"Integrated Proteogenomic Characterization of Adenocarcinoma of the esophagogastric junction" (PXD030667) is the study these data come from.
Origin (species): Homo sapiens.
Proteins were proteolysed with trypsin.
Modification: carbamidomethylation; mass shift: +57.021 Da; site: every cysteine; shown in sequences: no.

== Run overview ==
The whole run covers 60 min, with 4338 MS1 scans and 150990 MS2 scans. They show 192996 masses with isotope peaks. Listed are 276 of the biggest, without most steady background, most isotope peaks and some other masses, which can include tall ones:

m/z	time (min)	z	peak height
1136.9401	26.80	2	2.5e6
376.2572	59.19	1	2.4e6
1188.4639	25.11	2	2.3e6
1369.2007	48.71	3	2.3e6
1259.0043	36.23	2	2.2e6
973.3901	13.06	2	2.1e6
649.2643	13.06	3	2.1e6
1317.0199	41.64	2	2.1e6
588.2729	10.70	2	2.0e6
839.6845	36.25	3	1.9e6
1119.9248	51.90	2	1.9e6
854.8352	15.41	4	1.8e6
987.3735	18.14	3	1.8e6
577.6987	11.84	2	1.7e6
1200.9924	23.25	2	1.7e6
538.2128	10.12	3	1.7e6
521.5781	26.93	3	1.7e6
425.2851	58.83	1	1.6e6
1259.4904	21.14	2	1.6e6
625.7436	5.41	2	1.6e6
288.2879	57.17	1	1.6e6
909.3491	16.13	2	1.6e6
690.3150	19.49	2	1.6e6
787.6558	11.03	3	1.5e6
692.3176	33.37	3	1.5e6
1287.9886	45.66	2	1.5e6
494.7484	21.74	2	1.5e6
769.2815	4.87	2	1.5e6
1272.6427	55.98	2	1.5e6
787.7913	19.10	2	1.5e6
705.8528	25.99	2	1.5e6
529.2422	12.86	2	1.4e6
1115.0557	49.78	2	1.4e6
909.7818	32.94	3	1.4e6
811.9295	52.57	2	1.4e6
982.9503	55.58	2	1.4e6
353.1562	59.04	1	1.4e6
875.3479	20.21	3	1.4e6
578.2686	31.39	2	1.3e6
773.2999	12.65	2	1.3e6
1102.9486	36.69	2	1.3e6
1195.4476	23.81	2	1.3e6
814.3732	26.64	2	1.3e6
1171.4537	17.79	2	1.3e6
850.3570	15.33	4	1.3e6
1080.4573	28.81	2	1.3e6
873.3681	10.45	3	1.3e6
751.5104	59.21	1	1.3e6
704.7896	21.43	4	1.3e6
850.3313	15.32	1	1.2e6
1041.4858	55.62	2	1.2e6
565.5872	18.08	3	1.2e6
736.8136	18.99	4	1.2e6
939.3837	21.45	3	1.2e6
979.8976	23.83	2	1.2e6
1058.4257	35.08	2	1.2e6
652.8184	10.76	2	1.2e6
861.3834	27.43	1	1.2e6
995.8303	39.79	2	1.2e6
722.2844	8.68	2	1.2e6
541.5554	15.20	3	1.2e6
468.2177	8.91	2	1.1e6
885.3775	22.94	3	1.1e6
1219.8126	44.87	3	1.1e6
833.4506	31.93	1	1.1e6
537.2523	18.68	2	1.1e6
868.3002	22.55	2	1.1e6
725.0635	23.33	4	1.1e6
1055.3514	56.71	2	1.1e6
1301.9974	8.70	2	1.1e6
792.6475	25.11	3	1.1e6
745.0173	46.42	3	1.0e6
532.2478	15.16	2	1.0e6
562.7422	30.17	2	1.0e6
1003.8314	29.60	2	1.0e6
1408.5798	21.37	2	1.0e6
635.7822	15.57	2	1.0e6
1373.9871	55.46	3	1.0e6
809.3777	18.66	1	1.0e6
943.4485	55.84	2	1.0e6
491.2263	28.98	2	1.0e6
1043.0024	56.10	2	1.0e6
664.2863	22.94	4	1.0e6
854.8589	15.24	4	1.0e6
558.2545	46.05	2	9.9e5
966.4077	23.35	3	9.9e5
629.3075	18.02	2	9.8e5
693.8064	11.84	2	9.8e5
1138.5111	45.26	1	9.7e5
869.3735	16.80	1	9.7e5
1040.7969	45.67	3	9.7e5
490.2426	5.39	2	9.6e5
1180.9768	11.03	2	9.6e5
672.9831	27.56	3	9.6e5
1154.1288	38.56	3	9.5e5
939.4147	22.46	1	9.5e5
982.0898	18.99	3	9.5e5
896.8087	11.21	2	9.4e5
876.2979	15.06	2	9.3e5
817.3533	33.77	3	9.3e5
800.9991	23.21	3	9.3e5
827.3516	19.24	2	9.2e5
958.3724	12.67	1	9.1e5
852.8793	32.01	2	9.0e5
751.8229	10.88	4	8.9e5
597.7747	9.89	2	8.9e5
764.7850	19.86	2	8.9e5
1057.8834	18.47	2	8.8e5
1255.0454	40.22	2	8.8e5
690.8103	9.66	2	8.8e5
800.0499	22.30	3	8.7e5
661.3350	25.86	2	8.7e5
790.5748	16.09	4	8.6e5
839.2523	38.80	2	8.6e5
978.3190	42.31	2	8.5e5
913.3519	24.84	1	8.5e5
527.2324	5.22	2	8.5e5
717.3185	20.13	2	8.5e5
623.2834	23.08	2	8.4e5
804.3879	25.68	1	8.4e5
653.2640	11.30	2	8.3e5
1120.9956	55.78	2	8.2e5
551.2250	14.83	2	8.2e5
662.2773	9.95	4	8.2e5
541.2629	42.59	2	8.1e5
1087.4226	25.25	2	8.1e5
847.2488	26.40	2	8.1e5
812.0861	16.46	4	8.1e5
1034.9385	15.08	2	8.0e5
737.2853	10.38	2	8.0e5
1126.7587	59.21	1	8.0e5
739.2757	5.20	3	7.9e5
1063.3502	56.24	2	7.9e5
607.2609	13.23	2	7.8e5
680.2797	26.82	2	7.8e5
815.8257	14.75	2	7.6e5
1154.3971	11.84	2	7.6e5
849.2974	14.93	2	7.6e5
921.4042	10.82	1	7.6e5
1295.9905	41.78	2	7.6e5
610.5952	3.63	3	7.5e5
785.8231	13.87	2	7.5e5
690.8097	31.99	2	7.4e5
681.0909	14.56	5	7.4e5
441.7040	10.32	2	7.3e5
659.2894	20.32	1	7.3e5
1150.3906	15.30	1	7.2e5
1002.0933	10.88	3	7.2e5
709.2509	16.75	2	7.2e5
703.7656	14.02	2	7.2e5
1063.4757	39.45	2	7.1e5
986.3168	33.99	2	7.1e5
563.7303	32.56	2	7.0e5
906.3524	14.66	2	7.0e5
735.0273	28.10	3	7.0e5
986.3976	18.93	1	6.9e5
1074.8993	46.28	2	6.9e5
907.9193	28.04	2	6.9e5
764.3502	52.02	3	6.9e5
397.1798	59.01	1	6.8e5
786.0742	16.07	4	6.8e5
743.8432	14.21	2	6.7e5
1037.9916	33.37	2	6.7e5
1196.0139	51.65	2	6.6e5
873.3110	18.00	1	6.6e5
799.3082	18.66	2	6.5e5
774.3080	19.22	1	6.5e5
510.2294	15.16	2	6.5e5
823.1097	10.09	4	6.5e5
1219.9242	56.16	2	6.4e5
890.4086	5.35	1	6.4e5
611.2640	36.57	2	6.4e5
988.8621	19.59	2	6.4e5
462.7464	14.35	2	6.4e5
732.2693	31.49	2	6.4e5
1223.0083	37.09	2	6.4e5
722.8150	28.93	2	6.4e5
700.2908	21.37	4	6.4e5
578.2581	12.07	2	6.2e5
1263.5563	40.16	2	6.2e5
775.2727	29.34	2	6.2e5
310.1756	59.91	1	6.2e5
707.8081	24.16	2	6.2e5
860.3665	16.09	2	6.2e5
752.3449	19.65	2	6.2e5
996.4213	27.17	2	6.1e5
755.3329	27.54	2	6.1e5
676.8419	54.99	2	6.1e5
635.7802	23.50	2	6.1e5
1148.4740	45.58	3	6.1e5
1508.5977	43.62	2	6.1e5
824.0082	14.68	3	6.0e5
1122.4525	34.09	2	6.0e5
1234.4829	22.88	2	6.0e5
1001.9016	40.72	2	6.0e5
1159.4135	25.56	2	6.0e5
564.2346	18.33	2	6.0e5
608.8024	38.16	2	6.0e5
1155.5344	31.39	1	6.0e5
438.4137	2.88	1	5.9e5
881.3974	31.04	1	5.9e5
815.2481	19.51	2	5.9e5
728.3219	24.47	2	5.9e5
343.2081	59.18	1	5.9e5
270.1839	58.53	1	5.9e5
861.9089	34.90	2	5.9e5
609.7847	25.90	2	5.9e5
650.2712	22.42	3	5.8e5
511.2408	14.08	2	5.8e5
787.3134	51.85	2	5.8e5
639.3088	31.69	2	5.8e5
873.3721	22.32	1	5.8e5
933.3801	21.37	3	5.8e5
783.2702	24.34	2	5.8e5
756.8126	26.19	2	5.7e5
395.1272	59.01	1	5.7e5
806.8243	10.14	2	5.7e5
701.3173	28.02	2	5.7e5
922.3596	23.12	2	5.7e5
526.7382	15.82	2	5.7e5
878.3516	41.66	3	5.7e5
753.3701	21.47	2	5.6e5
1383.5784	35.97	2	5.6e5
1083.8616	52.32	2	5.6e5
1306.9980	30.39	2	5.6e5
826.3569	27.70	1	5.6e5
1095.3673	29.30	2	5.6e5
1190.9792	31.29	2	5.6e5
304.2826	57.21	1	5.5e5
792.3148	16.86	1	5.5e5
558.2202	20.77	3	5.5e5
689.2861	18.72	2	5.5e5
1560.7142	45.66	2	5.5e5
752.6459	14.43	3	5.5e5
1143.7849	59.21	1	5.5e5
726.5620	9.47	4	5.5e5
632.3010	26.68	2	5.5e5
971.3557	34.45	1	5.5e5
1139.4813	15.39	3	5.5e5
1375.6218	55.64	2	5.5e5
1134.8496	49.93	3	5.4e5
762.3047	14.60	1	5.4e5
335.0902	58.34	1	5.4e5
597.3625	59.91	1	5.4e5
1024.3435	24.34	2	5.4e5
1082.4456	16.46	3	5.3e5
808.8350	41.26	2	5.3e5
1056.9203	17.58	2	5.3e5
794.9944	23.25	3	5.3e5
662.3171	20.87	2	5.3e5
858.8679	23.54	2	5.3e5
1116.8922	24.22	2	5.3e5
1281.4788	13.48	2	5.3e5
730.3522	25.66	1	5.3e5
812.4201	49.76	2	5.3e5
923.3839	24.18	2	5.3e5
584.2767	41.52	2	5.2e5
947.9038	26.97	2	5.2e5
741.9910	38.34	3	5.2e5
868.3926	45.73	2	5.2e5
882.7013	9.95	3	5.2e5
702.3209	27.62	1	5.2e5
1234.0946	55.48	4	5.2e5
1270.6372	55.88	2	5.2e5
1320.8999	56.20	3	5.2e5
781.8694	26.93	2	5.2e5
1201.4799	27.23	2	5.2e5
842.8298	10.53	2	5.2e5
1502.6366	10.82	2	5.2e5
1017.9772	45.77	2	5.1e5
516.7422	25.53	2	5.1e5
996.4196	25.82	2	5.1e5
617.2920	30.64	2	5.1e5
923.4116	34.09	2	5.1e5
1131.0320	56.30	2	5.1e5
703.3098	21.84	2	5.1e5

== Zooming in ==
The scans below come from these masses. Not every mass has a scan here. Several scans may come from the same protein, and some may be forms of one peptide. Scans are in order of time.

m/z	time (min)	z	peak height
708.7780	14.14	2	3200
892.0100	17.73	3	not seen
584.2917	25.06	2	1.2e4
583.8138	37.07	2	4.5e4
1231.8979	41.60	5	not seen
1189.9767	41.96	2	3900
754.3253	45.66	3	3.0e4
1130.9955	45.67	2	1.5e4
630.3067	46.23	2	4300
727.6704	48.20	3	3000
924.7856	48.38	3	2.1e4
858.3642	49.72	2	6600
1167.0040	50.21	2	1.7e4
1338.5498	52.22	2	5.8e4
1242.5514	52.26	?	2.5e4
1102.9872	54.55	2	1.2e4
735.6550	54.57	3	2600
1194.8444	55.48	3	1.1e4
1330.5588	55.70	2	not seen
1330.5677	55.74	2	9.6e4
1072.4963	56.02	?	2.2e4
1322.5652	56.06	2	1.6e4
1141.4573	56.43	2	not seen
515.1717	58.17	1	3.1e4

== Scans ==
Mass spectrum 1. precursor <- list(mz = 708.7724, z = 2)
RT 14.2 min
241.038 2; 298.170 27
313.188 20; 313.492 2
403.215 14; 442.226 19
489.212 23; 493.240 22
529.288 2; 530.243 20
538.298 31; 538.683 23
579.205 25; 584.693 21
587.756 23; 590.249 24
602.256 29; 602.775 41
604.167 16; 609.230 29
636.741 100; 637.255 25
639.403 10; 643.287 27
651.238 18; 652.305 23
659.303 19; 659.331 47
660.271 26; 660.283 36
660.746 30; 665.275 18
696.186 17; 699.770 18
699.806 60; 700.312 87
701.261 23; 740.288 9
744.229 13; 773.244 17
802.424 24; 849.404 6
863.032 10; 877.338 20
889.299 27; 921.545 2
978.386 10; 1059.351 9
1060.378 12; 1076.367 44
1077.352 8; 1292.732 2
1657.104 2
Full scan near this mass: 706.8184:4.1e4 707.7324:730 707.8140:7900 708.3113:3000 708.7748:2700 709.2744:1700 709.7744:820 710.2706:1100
Identified fragments: 636.74 y11(2+) | 1076.37 y9 | 587.76 y11-H3PO4(2+) | 538.68 y9(2+) | 877.34 y8-H3PO4 | 442.23 b5 | 699.77 precursor-H2O(2+) | 651.24 b12(2+) | 978.39 y9-H3PO4
Proposed sequence: GSPVTSDDSHHT[Phospho]P
Confidence in the match: low
Not ruled out: GSPVTSDDS[Phospho]HHTP (very low)
Localization is not certain.

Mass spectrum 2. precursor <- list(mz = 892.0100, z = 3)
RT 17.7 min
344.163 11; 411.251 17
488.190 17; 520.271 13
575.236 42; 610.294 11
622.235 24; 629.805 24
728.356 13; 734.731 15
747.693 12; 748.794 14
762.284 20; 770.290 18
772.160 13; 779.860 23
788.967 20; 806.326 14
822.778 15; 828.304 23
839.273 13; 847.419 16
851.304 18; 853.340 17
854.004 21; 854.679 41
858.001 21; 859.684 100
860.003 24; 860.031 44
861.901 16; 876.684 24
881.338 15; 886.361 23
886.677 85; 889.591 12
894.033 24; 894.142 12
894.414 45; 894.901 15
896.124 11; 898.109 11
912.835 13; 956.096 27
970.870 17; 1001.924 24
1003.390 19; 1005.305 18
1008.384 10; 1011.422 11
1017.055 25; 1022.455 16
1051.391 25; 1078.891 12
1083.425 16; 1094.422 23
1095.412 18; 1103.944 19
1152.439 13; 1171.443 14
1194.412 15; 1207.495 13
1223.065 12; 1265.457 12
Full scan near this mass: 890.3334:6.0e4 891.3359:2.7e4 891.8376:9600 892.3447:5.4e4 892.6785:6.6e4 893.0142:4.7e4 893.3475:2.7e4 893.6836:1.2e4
Identified fragments: none made
Proposed sequence: not identified

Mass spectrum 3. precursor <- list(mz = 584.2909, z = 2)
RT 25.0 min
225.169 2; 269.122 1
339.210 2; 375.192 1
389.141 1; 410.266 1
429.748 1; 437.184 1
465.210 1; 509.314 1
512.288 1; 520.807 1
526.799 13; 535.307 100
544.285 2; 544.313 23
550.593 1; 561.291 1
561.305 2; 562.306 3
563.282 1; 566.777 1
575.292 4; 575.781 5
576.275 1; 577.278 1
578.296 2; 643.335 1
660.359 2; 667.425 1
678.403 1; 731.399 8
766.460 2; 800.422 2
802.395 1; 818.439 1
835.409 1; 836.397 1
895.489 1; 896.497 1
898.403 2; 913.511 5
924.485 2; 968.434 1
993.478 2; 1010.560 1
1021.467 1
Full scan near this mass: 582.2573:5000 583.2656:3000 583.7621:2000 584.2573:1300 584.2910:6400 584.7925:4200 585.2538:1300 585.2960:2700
Identified fragments: 535.31 precursor-H3PO4(2+) | 731.40 y7 | 575.78 precursor-NH3(2+) | 913.51 y9-H3PO4 | 575.29 precursor-H2O(2+) | 660.36 y6 | 561.31 y5 | 800.42 y8-H3PO4 | 898.40 y8 | 766.46 b8-H3PO4 | 339.21 b3-H3PO4 | 993.48 b9 | 896.50 b9-H3PO4 M+1 | 895.49 b9-H3PO4 | 643.34 y6-NH3 | 375.19 y3 | 509.31 b5-H3PO4 | 437.18 b3
Proposed sequence: RIS[Phospho]AVSVAER
Confidence in the match: high

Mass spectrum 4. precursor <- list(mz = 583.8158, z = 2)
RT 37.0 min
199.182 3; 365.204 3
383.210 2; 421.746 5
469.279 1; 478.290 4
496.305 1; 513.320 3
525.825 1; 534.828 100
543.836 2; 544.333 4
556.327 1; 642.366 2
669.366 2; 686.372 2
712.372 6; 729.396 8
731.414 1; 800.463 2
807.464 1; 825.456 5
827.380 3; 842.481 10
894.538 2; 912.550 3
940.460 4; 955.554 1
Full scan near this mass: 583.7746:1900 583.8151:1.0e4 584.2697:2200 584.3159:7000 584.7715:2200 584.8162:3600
Identified fragments: 534.83 precursor-H3PO4(2+) | 842.48 y7-H3PO4 | 729.40 y6-H3PO4 | 421.75 y7-H3PO4(2+) | 478.29 y8-H3PO4(2+) | 940.46 y7 | 827.38 y6 | 365.20 y6-H3PO4(2+) | 513.32 y4-H3PO4 | 199.18 a2 | 642.37 y5-H3PO4 | 894.54 b8-H3PO4 | 556.33 b5 | 955.55 y8-H3PO4
Proposed sequence: ILLSELS[Phospho]RR
Confidence in the match: fairly high

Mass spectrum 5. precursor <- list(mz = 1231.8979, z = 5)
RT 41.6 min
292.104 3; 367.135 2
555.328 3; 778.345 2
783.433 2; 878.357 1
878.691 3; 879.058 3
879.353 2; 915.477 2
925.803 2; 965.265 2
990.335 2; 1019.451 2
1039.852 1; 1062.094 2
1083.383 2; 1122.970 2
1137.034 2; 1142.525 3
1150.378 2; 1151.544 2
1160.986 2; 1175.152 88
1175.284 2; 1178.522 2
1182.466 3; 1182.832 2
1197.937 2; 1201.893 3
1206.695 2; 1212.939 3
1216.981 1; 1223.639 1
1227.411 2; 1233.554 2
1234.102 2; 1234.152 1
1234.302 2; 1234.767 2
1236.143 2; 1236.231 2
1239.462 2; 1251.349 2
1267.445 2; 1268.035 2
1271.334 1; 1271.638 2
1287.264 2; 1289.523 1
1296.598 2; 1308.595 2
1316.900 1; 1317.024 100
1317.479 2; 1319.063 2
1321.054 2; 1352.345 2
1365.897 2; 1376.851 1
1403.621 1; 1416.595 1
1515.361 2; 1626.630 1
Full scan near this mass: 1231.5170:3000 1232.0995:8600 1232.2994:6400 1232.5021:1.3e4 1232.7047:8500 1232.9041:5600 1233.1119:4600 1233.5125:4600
Identified fragments: none made
Proposed sequence: unassigned

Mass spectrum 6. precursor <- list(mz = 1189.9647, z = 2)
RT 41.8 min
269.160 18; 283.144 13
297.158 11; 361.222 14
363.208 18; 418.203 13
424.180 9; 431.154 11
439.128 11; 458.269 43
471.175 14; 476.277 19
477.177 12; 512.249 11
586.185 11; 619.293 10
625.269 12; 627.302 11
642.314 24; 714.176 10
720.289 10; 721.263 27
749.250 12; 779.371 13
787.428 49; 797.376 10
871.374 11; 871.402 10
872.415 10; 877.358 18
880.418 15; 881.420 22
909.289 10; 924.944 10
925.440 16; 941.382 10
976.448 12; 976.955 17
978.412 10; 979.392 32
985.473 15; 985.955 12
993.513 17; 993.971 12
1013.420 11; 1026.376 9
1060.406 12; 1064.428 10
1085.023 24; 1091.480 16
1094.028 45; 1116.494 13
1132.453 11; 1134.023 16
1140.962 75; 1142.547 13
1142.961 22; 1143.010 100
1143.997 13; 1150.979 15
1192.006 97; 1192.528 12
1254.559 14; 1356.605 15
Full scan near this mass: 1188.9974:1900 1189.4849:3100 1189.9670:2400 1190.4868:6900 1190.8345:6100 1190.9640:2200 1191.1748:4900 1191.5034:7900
Identified fragments: 1140.96 precursor-H3PO4(2+) | 458.27 y4 | 721.26 a5 | 642.31 y6-H3PO4 | 877.36 y7 | 993.51 y9-H3PO4 | 1091.48 y9 | 880.42 y8-H3PO4 | 471.18 b3 | 1254.56 y10 | 361.22 y3 | 779.37 y7-H3PO4 | 283.14 a2 | 625.27 y5 | 749.25 b5 | 439.13 int(YCD) | 586.19 b4 | 909.29 b6 | 978.41 y8 | 1026.38 y16-NH3(2+)
Proposed sequence: FYCDYCDTYLTHDS[Phospho]PSVR
Confidence in the match: high

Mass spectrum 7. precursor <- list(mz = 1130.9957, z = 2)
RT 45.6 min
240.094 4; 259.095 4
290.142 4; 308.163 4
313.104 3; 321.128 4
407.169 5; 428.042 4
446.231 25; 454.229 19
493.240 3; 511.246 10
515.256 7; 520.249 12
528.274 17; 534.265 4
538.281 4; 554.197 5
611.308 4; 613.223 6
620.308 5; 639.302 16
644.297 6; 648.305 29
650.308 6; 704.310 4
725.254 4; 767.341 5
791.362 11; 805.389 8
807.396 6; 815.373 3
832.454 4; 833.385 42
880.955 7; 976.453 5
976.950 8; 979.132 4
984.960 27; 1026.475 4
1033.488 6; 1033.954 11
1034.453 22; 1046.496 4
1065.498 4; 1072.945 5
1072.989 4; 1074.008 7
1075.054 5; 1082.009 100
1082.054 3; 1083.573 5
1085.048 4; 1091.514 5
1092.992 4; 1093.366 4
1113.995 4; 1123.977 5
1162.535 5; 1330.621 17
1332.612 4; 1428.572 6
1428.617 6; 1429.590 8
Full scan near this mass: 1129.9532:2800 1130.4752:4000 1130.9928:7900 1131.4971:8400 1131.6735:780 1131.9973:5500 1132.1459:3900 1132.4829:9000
Identified fragments: 1082.01 precursor-H3PO4(2+) | 833.39 b8 | 648.31 b6 | 984.96 y18-H3PO4(2+) | 446.23 y4 | 1034.45 y18(2+) M+1 | 454.23 int(PDLQ) | 1330.62 y12-H3PO4 | 639.30 int(PDLQGQ) | 520.25 b5 | 791.36 y7-H3PO4 | 1033.95 y18(2+) | 511.25 int(PDLQG) | 805.39 a8 | 515.26 y5-H3PO4 | 1428.62 y12 | 1033.49 y9-H3PO4 | 613.22 y5 | 644.30 y6-H3PO4 | 1162.54 y10-H3PO4 | 407.17 b4 | 620.31 a6 | 290.14 y2 | 725.25 y6-NH3 | 815.37 b8-H2O
Proposed sequence: GHPDLQGQPAEEIFES[Phospho]VGDR
Confidence in the match: high

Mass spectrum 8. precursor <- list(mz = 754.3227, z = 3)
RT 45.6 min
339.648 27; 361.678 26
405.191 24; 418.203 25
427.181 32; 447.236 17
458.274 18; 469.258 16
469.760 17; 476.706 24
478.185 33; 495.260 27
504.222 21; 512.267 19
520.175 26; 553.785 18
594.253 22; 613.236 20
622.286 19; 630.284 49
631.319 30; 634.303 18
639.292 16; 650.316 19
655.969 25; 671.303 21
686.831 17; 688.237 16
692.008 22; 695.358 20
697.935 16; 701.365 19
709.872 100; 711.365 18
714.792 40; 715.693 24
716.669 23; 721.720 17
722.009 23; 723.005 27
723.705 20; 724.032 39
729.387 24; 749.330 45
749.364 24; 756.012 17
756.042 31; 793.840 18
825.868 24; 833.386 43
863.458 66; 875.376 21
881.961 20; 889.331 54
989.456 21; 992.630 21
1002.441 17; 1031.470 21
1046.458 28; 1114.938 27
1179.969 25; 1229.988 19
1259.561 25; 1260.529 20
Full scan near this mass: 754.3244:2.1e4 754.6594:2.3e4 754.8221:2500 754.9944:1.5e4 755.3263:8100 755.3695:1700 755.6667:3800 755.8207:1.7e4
Identified fragments: 889.33 y7 | 630.28 b12(2+) | 833.39 b8 | 714.79 y12(2+) | 1259.56 b12 | 613.24 y5 | 1260.53 y10 | 686.83 b13(2+) | 1002.44 y8
Proposed sequence: GHPDLQGQPAEEIFES[Phospho]VGDR
Confidence in the match: fairly high

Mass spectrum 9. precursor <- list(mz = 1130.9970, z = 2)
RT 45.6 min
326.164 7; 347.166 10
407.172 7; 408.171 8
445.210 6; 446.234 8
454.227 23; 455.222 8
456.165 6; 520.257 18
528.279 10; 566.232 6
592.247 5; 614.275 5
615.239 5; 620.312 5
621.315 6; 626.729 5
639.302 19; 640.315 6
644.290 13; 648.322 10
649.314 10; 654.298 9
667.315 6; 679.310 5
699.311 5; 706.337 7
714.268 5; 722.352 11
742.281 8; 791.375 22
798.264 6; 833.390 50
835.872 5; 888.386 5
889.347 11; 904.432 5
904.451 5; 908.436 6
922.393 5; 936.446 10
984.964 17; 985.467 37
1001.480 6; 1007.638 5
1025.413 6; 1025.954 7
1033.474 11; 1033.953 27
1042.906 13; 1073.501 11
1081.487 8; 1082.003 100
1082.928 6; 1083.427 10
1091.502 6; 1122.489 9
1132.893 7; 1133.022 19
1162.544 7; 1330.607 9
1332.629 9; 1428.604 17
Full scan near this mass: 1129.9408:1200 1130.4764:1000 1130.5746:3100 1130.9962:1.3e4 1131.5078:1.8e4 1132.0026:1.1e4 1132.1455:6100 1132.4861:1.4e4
The same precursor as scan 7 and at about the same time. Recurring here: scan 7's b4, b5, b8, y4, y12 and y18(2+).
Identified fragments: 1082.00 precursor-H3PO4(2+) | 833.39 b8 | 985.47 y18-H3PO4(2+) M+1 | 1033.95 y18(2+) | 454.23 int(PDLQ) | 791.38 y7-H3PO4 | 520.26 b5 | 984.96 y18-H3PO4(2+) | 1428.60 y12 | 644.29 y6-H3PO4 | 889.35 y7 | 936.45 y17-H3PO4(2+) | 347.17 y3 | 648.32 b6 | 1330.61 y12-H3PO4 | 1122.49 precursor-NH3(2+) | 446.23 y4 | 742.28 y6 | 1162.54 y10-H3PO4 | 407.17 b4 | 1001.48 b10 | 620.31 a6 | 904.45 y8-H3PO4
Proposed sequence: GHPDLQGQPAEEIFES[Phospho]VGDR
Confidence in the match: high

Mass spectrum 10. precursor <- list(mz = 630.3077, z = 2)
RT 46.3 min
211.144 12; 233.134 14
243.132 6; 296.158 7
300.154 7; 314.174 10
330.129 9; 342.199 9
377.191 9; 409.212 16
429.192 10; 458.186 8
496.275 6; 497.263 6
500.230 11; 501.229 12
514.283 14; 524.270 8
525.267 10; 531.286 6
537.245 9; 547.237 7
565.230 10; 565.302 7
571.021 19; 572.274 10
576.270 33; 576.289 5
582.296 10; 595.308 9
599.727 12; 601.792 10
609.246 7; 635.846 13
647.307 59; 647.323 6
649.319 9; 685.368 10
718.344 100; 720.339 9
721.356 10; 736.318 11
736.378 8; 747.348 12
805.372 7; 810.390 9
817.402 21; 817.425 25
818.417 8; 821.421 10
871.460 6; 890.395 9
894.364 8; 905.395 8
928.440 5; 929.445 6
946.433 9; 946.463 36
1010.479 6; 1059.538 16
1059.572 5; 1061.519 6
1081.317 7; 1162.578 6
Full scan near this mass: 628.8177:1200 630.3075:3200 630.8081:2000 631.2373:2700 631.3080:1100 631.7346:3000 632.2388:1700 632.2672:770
Identified fragments: 946.46 y8 | 500.23 b5 | 314.17 b3 | 429.19 b4 | 296.16 b3-H2O | 929.45 y8-NH3 | 243.13 b2 | 928.44 y8-H2O
Proposed sequence: ELADASQQLER
Confidence in the match: very low

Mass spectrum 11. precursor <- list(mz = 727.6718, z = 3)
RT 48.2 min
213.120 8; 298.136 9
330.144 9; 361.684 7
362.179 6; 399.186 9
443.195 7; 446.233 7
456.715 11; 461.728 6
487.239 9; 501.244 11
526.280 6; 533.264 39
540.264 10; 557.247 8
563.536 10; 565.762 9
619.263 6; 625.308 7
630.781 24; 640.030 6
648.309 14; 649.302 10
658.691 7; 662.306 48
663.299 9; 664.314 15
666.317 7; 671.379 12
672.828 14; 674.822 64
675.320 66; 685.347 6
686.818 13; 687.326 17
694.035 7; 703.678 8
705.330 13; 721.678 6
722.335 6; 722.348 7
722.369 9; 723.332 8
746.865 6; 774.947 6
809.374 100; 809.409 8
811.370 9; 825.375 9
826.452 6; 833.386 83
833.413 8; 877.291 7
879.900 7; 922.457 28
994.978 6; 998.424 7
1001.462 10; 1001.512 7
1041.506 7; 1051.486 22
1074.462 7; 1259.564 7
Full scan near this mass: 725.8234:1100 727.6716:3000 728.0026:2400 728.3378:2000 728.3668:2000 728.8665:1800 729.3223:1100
Against scan 8, the neutral mass is about 79.95 Da lighter. The peaks in common include that scan's b8, b12 and b13(2+). Shifted by that mass, divided by the ion's charge: that scan's y7 to 809.37, y12(2+) to 674.82.
Identified fragments: 809.37 y7 | 833.39 b8 | 675.32 y12(2+) M+1 | 674.82 y12(2+) | 662.31 y6 | 533.26 y5 | 922.46 y8 | 1051.49 y9 | 687.33 b7-H2O | 648.31 b6 | 686.82 b13(2+) | 705.33 b7 | 501.24 b10(2+) | 456.72 b9-H2O(2+) | 540.26 int(PAEEI) | 1001.46 b10 | 298.14 int(PAE) | 330.14 y3-NH3 | 565.76 b11(2+) | 557.25 b11-NH3(2+) | 1259.56 b12 | 666.32 y12-NH3(2+) | 446.23 y4 | 721.68 precursor-H2O(3+) | 461.73 y8(2+)
Proposed sequence: GHPDLQGQPAEEIFESVGDR
Confidence in the match: high

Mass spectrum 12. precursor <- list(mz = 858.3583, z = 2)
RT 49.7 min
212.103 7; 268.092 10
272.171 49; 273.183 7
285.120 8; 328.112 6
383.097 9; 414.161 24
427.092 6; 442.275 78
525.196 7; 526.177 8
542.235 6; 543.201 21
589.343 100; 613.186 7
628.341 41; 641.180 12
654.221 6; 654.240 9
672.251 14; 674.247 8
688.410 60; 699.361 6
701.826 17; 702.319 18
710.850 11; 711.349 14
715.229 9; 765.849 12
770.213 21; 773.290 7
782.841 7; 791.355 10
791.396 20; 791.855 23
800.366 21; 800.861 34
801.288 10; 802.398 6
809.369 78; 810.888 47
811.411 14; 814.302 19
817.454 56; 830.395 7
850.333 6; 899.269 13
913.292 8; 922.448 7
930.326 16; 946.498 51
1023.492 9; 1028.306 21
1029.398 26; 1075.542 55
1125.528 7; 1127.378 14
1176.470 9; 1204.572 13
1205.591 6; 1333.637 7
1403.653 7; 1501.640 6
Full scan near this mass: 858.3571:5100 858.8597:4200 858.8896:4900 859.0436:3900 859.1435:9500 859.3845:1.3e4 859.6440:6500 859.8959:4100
Identified fragments: 589.34 y5 | 442.28 y4 | 809.37 precursor-H3PO4(2+) | 688.41 y6 | 817.45 y7 | 1075.54 y9 | 946.50 y8 | 272.17 y2 | 1029.40 b9-H3PO4 | 414.16 b4-H3PO4 | 543.20 b5-H3PO4 | 1028.31 b8 | 770.21 b6 | 701.83 y12-H3PO4(2+) | 930.33 b8-H3PO4 | 1127.38 b9 | 672.25 b6-H3PO4 | 1204.57 y10 | 899.27 b7 | 641.18 b5 | 765.85 y13-H3PO4(2+) | 801.29 b7-H3PO4 | 1176.47 b10-H3PO4 | 383.10 b3 | 285.12 b3-H3PO4 | 613.19 a5 | 1333.64 y11
Proposed sequence: SQS[Phospho]EEEEEVFGIPR
Confidence in the match: low
Not ruled out: S[Phospho]QSEEEEEVFGIPR (low)
Localization is not certain.

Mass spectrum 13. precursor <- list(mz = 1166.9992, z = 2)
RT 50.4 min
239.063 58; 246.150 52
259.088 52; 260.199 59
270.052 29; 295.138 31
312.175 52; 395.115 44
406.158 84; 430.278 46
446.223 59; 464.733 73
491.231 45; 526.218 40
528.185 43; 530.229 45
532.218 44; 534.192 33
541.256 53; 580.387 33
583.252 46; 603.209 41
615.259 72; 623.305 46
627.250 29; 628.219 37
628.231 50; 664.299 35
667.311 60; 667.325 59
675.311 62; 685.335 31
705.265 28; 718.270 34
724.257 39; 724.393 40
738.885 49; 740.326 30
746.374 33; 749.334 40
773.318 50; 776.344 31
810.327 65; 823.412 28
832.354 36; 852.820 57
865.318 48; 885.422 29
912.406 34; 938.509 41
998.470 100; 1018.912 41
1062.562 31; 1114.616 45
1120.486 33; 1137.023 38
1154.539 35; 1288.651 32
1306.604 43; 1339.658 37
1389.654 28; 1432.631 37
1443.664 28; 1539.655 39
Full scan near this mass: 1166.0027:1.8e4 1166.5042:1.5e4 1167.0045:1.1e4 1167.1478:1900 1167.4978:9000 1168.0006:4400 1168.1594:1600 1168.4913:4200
Identified fragments: 998.47 y10 | 406.16 b3 | 667.33 y7 | 259.09 b2 | 583.25 y11(2+) | 1539.66 y15 | 1154.54 y12-H3PO4 | 776.34 b7-H2O
Proposed sequence: EEFTSSLSSLSS[Phospho]PSFTSSSSAK
Confidence in the match: very low
Not ruled out: EEFTSSLSSLS[Phospho]SPSFTSSSSAK (very low)
Localization is not certain.

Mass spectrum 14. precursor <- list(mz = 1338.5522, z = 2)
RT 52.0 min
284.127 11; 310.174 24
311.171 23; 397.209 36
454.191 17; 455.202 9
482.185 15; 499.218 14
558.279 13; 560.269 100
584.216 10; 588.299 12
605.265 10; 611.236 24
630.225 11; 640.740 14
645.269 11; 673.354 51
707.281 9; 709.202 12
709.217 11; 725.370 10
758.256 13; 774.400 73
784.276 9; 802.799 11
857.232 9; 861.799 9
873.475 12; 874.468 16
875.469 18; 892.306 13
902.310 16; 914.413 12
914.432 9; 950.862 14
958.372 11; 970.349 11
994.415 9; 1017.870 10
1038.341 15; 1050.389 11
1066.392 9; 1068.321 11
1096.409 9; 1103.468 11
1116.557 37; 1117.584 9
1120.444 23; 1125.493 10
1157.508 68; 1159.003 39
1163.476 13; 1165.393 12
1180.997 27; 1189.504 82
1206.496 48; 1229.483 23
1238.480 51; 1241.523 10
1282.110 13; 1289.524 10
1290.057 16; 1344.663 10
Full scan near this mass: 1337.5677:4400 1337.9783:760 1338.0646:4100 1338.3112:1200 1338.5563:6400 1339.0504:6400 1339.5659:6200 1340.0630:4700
Identified fragments: 560.27 y4 | 1189.50 y20-H3PO4(2+) | 774.40 y6 | 673.35 y5 | 1238.48 y20(2+) | 1206.50 y20-CH4SO(2+) | 1116.56 y9 | 397.21 y3 | 310.17 y2 | 1229.48 y20-H2O(2+) | 1038.34 b9-H2O | 873.48 y7 | 709.20 int(PGES[Phospho]EE) | 958.37 b9-H3PO4 | 1344.66 y11
Proposed sequence: SLPGES[Phospho]EEM[Oxidation]M[Oxidation]EEVDQVTLYSYK
Confidence in the match: fairly high

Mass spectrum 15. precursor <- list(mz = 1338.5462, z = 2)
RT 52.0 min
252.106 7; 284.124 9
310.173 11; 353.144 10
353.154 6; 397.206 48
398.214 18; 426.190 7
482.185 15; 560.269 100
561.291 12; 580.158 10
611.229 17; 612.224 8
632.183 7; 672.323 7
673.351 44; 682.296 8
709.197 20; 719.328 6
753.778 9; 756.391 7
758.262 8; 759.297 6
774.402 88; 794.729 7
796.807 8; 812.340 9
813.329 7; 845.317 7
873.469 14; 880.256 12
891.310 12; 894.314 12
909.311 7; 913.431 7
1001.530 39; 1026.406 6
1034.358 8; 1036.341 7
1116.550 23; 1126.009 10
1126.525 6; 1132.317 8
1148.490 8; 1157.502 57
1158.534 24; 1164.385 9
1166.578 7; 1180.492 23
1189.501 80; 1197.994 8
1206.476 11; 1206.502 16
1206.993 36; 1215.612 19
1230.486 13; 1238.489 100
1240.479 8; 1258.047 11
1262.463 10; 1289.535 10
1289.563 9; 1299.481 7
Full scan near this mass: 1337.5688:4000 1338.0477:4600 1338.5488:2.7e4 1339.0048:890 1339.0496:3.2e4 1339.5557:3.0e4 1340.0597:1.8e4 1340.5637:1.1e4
Same precursor as scan 14 and at about the same time. Recurring here: scan 14's y2, y3, y4, y5, y6, y7, y9 and y20(2+).
Identified fragments: 1238.49 y20(2+) | 560.27 y4 | 774.40 y6 | 1189.50 y20-H3PO4(2+) | 397.21 y3 | 673.35 y5 | 1001.53 y8 | 1116.55 y9 | 1215.61 y10 | 873.47 y7 | 891.31 b8-H2O | 310.17 y2 | 580.16 int(PGES[Phospho]E) | 284.12 int(PGE) | 1289.56 precursor-H3PO4(2+) | 682.30 b7-H3PO4 | 909.31 b8 | 756.39 y6-H2O
Proposed sequence: SLPGES[Phospho]EEM[Oxidation]M[Oxidation]EEVDQVTLYSYK
Confidence in the match: high

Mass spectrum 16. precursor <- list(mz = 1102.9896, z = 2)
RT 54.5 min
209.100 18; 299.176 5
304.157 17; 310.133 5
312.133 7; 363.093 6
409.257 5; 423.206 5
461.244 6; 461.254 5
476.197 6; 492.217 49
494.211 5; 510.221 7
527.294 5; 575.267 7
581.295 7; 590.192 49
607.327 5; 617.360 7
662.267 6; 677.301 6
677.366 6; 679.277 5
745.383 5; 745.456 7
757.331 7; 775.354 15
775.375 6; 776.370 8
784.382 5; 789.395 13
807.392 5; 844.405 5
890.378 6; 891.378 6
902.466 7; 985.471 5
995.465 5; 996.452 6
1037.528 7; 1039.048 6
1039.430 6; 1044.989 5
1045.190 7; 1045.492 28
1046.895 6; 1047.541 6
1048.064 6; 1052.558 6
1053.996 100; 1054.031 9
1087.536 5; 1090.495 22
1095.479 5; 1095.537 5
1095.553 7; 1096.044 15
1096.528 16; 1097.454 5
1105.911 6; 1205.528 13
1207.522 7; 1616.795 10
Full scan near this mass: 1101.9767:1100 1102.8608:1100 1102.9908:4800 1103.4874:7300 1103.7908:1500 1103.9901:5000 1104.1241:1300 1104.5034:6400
Identified fragments: 1054.00 precursor-H3PO4(2+) | 492.22 b5-H3PO4 | 590.19 b5 | 1090.50 y9 | 209.10 b2 | 304.16 y2 | 775.35 y6 | 1205.53 y10 | 789.40 b8-H3PO4 | 757.33 y6-H2O | 902.47 b9-H3PO4 | 891.38 y7 M+1 | 890.38 y7 | 662.27 y5 | 985.47 y18-H3PO4(2+) | 1097.45 b10-H2O
Proposed sequence: HAVS[Phospho]DPSILDSLDLNEDER
Confidence in the match: fairly high

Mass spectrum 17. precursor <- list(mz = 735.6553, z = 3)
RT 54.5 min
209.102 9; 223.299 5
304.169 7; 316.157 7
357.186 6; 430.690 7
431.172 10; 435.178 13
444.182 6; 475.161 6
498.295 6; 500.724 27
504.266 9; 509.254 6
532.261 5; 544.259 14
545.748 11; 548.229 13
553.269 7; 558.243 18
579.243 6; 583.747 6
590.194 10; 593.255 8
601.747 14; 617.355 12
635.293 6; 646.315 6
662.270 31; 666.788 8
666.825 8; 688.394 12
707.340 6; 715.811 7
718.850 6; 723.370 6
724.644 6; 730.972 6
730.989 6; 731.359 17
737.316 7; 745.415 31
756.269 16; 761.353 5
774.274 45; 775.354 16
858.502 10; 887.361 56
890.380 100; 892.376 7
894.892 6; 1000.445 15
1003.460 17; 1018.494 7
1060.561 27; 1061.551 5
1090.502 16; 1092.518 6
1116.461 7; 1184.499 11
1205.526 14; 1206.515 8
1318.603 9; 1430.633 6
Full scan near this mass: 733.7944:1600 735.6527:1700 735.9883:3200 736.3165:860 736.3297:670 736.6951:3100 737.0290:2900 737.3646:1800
The same neutral mass as scan 16, at another charge and at about the same time. Recurring here: scan 16's b2, b5, y5, y6, y7, y9 and y10.
Identified fragments: 890.38 y7 | 887.36 b8 | 774.27 b7 | 662.27 y5 | 500.72 b9(2+) | 558.24 b10(2+) | 1003.46 y8 | 775.35 y6 | 1090.50 y9 | 756.27 b7-H2O | 1000.45 b9 | 601.75 b11(2+) | 1205.53 y10 | 435.18 b8-H2O(2+) | 548.23 y4 | 545.75 y9(2+) | 1184.50 b11-H2O | 590.19 b5 | 431.17 int(DSLD) | 209.10 b2 | 1318.60 y11 | 666.83 b13-H3PO4(2+) | 715.81 b13(2+) | 723.37 b14-H3PO4(2+) | 1430.63 b13 | 707.34 y12-H2O(2+) | 444.18 b8(2+) | 475.16 b4 | 509.25 b10-H3PO4(2+)
Proposed sequence: HAVS[Phospho]DPSILDSLDLNEDER
Confidence in the match: high

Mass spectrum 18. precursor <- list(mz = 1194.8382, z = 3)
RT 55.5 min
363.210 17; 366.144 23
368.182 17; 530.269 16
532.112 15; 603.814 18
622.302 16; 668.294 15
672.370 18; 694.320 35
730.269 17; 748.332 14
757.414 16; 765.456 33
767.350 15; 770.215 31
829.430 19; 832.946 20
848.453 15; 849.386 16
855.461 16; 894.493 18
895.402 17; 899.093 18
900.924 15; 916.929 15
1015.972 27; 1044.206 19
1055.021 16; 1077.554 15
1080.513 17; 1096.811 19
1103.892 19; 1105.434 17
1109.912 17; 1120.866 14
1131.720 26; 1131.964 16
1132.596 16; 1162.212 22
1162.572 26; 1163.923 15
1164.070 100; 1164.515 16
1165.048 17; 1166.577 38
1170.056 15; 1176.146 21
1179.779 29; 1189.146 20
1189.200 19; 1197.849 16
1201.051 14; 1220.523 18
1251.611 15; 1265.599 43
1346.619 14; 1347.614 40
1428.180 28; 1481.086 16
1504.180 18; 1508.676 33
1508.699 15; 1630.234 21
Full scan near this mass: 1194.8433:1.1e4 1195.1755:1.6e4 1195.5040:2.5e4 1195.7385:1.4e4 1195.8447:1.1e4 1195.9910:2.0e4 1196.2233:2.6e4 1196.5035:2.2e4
Identified fragments: none made
Proposed sequence: no confident match

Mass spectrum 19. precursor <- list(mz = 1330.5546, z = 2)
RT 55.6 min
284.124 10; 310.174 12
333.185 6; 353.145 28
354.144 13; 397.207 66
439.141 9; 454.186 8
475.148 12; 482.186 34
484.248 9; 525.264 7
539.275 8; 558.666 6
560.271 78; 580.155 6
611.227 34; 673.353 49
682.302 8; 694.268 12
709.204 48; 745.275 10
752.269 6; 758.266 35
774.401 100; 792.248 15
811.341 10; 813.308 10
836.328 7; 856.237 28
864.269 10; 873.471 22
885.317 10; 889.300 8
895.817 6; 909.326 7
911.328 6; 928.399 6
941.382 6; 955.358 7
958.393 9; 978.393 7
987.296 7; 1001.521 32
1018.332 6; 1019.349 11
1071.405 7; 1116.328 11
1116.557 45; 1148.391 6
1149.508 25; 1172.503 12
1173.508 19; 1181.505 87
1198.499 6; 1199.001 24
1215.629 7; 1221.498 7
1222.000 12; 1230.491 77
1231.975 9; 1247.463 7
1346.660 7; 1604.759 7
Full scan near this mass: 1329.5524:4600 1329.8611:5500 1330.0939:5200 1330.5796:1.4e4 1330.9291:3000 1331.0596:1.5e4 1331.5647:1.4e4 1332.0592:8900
Against scan 15, this peptide measures about 15.98 Da lighter. Shared peaks include that scan's y3, y4, y5, y6, y7, y8, y9 and y10. Shifted by that mass, divided by the ion's charge: scan 15's y20(2+) to 1230.49.
Identified fragments: 774.40 y6 | 1181.51 y20-H3PO4(2+) | 560.27 y4 | 1230.49 y20(2+) | 397.21 y3 | 673.35 y5 | 709.20 int(PGES[Phospho]EE) | 1116.56 y9 | 1001.52 y8 | 873.47 y7 | 310.17 y2 | 1222.00 y20-NH3(2+) | 284.12 int(PGE) | 811.34 b8-H3PO4 | 958.39 b9-H3PO4 | 484.25 b5 | 682.30 b7-H3PO4 | 909.33 b8 | 1215.63 y10 | 1604.76 y13 | 1221.50 y20-H2O(2+) | 1198.50 y20-CH4SO(2+)
Proposed sequence: SLPGES[Phospho]EEM[Oxidation]MEEVDQVTLYSYK
Confidence in the match: fairly high
Not ruled out: SLPGES[Phospho]EEMM[Oxidation]EEVDQVTLYSYK (very low)
Localization is not certain.

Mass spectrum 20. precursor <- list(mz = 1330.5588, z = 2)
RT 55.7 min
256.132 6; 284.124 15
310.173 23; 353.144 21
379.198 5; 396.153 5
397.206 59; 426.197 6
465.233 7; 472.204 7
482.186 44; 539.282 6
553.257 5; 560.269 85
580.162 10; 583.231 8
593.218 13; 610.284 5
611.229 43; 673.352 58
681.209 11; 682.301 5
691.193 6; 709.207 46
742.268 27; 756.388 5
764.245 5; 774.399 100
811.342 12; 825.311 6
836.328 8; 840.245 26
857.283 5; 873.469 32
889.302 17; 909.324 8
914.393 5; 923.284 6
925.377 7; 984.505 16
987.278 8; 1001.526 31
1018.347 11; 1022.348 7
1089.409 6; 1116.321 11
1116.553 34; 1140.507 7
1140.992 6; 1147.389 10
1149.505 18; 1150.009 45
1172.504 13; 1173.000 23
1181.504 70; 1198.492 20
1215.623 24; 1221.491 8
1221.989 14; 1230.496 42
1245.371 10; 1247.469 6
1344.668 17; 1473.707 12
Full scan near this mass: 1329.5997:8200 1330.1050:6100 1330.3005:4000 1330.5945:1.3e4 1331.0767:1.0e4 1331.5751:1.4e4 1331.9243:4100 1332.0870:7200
Same precursor as scan 19 and at about the same time. A modification may sit on another residue here, which would move the fragments between the two sites. Shared peaks include that scan's y4, y5, y6, y7, y8, y9, y10 and y20(2+).
Identified fragments: 774.40 y6 | 560.27 y4 | 1181.50 y20-H3PO4(2+) | 397.21 y3 | 673.35 y5 | 709.21 int(PGES[Phospho]EE) | 1230.50 y20(2+) | 1116.55 y9 | 873.47 y7 | 1001.53 y8 | 1215.62 y10 | 310.17 y2 | 1198.49 y20-CH4SO(2+) | 1344.67 y11 | 984.51 y8-NH3 | 284.12 int(PGE) | 1221.99 y20-NH3(2+) | 811.34 b8-H3PO4 | 1473.71 y12 | 580.16 int(PGES[Phospho]E) | 1221.49 y20-H2O(2+) | 909.32 b8 | 472.20 int(EVDQ) | 1022.35 b9-H2O | 465.23 int(TLYS) | 1089.41 b10-H3PO4 | 379.20 y3-H2O | 682.30 b7-H3PO4 | 553.26 b6-H3PO4 | 756.39 y6-H2O
Proposed sequence: SLPGES[Phospho]EEMM[Oxidation]EEVDQVTLYSYK
Confidence in the match: fairly high
Not ruled out: SLPGES[Phospho]EEM[Oxidation]MEEVDQVTLYSYK (very low)
Localization is not certain.

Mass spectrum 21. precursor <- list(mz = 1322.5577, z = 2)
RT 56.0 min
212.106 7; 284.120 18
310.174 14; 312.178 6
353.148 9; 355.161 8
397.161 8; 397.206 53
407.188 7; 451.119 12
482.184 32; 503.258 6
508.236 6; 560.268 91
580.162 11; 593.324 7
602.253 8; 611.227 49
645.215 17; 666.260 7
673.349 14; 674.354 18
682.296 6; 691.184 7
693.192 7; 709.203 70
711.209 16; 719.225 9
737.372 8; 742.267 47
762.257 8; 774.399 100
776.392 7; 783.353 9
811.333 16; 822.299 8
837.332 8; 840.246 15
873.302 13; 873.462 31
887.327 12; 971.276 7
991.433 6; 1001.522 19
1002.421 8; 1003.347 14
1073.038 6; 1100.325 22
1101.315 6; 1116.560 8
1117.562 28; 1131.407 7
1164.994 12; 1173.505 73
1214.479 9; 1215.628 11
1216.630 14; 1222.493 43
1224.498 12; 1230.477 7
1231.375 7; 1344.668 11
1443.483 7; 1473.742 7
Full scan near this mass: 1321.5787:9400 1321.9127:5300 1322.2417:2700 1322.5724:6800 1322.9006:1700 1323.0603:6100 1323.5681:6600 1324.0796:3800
Against scan 19, this peptide measures about 15.99 Da lighter. Recurring here: scan 19's y3, y4, y5, y6, y7, y8, y9 and y10. Moved by the same mass, divided by the ion's charge: scan 19's y20(2+) to 1222.49.
Identified fragments: 774.40 y6 | 560.27 y4 | 1173.51 y20-H3PO4(2+) | 709.20 int(PGES[Phospho]EE) | 397.21 y3 | 1222.49 y20(2+) | 873.46 y7 | 1001.52 y8 | 284.12 int(PGE) | 811.33 b8-H3PO4 | 673.35 y5 | 310.17 y2 | 1216.63 y10 M+1 | 451.12 int(PGES[Phospho]) | 1215.63 y10 | 580.16 int(PGES[Phospho]E) | 1344.67 y11 | 737.37 y12(2+) | 762.26 b7-H2O | 1116.56 y9 | 682.30 b7-H3PO4
Proposed sequence: SLPGES[Phospho]EEMMEEVDQVTLYSYK
Confidence in the match: high

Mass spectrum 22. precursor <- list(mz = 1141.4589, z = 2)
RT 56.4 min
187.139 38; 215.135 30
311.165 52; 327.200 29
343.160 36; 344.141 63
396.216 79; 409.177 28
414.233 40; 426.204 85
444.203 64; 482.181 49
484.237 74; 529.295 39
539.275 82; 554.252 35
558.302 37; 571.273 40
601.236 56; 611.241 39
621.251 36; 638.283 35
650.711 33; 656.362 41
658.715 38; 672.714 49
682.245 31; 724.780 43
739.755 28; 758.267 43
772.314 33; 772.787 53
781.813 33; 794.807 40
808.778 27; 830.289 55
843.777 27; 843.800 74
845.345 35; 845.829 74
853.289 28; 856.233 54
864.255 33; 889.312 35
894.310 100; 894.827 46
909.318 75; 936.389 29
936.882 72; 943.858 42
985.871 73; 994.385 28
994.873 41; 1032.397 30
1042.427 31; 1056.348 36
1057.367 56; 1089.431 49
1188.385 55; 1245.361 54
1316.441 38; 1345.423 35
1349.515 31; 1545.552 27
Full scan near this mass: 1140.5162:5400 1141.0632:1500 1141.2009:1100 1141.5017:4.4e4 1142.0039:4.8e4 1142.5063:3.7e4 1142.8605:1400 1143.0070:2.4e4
Against scan 19, this peptide measures about 378.19 Da lighter. Shared peaks include that scan's b5 and b8. Moved by the same mass: that scan's y6 to 396.22 (y3 here).
Identified fragments: 396.22 y3 | 909.32 b8 | 484.24 b5 | 1089.43 b10-H3PO4 | 1316.44 b11 | 1056.35 b9
Proposed sequence: SLPGES[Phospho]EEM[Oxidation]MEEVDQVTLY
Confidence in the match: low
Not ruled out: SLPGES[Phospho]EEMM[Oxidation]EEVDQVTLY (very low)
Localization is not certain.

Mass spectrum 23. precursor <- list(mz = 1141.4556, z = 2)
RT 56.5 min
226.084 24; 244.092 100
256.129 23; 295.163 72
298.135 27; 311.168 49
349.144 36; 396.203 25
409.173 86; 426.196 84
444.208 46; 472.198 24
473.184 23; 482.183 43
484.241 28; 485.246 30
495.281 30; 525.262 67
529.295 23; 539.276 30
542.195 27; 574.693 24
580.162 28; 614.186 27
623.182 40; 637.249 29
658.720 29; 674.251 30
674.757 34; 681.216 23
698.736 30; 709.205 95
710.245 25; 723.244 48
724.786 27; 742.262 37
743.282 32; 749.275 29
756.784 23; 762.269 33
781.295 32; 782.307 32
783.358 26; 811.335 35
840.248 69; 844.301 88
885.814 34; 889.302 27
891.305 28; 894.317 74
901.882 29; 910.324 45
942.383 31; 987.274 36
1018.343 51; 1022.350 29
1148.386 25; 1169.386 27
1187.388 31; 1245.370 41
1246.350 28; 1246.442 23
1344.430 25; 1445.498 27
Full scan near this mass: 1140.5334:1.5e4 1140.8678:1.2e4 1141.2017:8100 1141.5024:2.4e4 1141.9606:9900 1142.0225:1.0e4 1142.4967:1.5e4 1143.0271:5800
Compared with scan 19, this peptide measures about 378.20 Da lighter. The peaks in common include that scan's b5. Moved by the same mass: scan 19's y5 to 295.16 (y2 here), y7 to 495.28 (y4 here).
Identified fragments: 295.16 y2 | 811.34 b8-H3PO4 | 762.27 b7-H2O | 942.38 b9-H3PO4 | 1187.39 b10 | 495.28 y4 | 1022.35 b9-H2O | 484.24 b5 | 891.31 b8-H2O | 1169.39 b10-H2O | 1445.50 b12
Proposed sequence: SLPGES[Phospho]EEMM[Oxidation]EEVDQVTLY
Confidence in the match: fairly high

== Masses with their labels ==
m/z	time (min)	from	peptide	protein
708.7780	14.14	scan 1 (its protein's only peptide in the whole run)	GSPVTSDDSHHT[Phospho]P (site uncertain)	TMEM26 (rests on one peptide)
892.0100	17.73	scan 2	unknown	-
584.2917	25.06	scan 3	RIS[Phospho]AVSVAER	DHX9
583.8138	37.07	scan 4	ILLSELS[Phospho]RR	EIF2S1
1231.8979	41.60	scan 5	unknown	-
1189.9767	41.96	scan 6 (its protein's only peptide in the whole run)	FYCDYCDTYLTHDS[Phospho]PSVR	SNRPC (rests on one peptide)
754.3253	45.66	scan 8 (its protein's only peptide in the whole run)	GHPDLQGQPAEEIFES[Phospho]VGDR	LMAN1 (rests on one peptide)
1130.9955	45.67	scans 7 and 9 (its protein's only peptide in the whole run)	GHPDLQGQPAEEIFES[Phospho]VGDR	LMAN1 (rests on one peptide)
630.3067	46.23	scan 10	ELADASQQLER (only a guess)	CEP250, if the peptide is right
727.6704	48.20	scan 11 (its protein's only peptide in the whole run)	GHPDLQGQPAEEIFESVGDR	LMAN1 (rests on one peptide)
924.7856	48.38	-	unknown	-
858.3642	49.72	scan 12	SQS[Phospho]EEEEEVFGIPR (site uncertain)	CRACR2A
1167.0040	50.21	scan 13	EEFTSSLSSLSS[Phospho]PSFTSSSSAK (only a guess)	SKI, if the peptide is right
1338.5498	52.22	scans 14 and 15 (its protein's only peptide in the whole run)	SLPGES[Phospho]EEM[Oxidation]M[Oxidation]EEVDQVTLYSYK	ITIH2 (rests on one peptide)
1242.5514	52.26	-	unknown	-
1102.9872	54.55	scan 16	HAVS[Phospho]DPSILDSLDLNEDER	EIF2S1
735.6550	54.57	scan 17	HAVS[Phospho]DPSILDSLDLNEDER	EIF2S1
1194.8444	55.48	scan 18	unknown	-
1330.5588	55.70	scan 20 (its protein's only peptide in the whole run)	SLPGES[Phospho]EEMM[Oxidation]EEVDQVTLYSYK (site uncertain)	ITIH2 (rests on one peptide)
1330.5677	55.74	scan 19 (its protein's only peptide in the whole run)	SLPGES[Phospho]EEM[Oxidation]MEEVDQVTLYSYK (site uncertain)	ITIH2 (rests on one peptide)
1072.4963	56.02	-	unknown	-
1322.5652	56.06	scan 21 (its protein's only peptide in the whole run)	SLPGES[Phospho]EEMMEEVDQVTLYSYK	ITIH2 (rests on one peptide)
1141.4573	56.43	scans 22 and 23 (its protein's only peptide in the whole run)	SLPGES[Phospho]EEMM[Oxidation]EEVDQVTLY	ITIH2 (rests on one peptide)
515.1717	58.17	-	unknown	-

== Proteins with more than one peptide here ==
- Scans 4, 16 and 17: 2 peptides of Eukaryotic translation initiation factor 2 subunit 1 (EIF2S1, P05198). These scans cover residues 46-54 and 155-173 of its 315 residues.
- Scans 14, 15, 19, 20, 21 and 23: 2 peptides of Inter-alpha-trypsin inhibitor heavy chain H2 (ITIH2, P19823). These scans cover residues 55-76 of its 946 residues. Scan 22 may belong here too.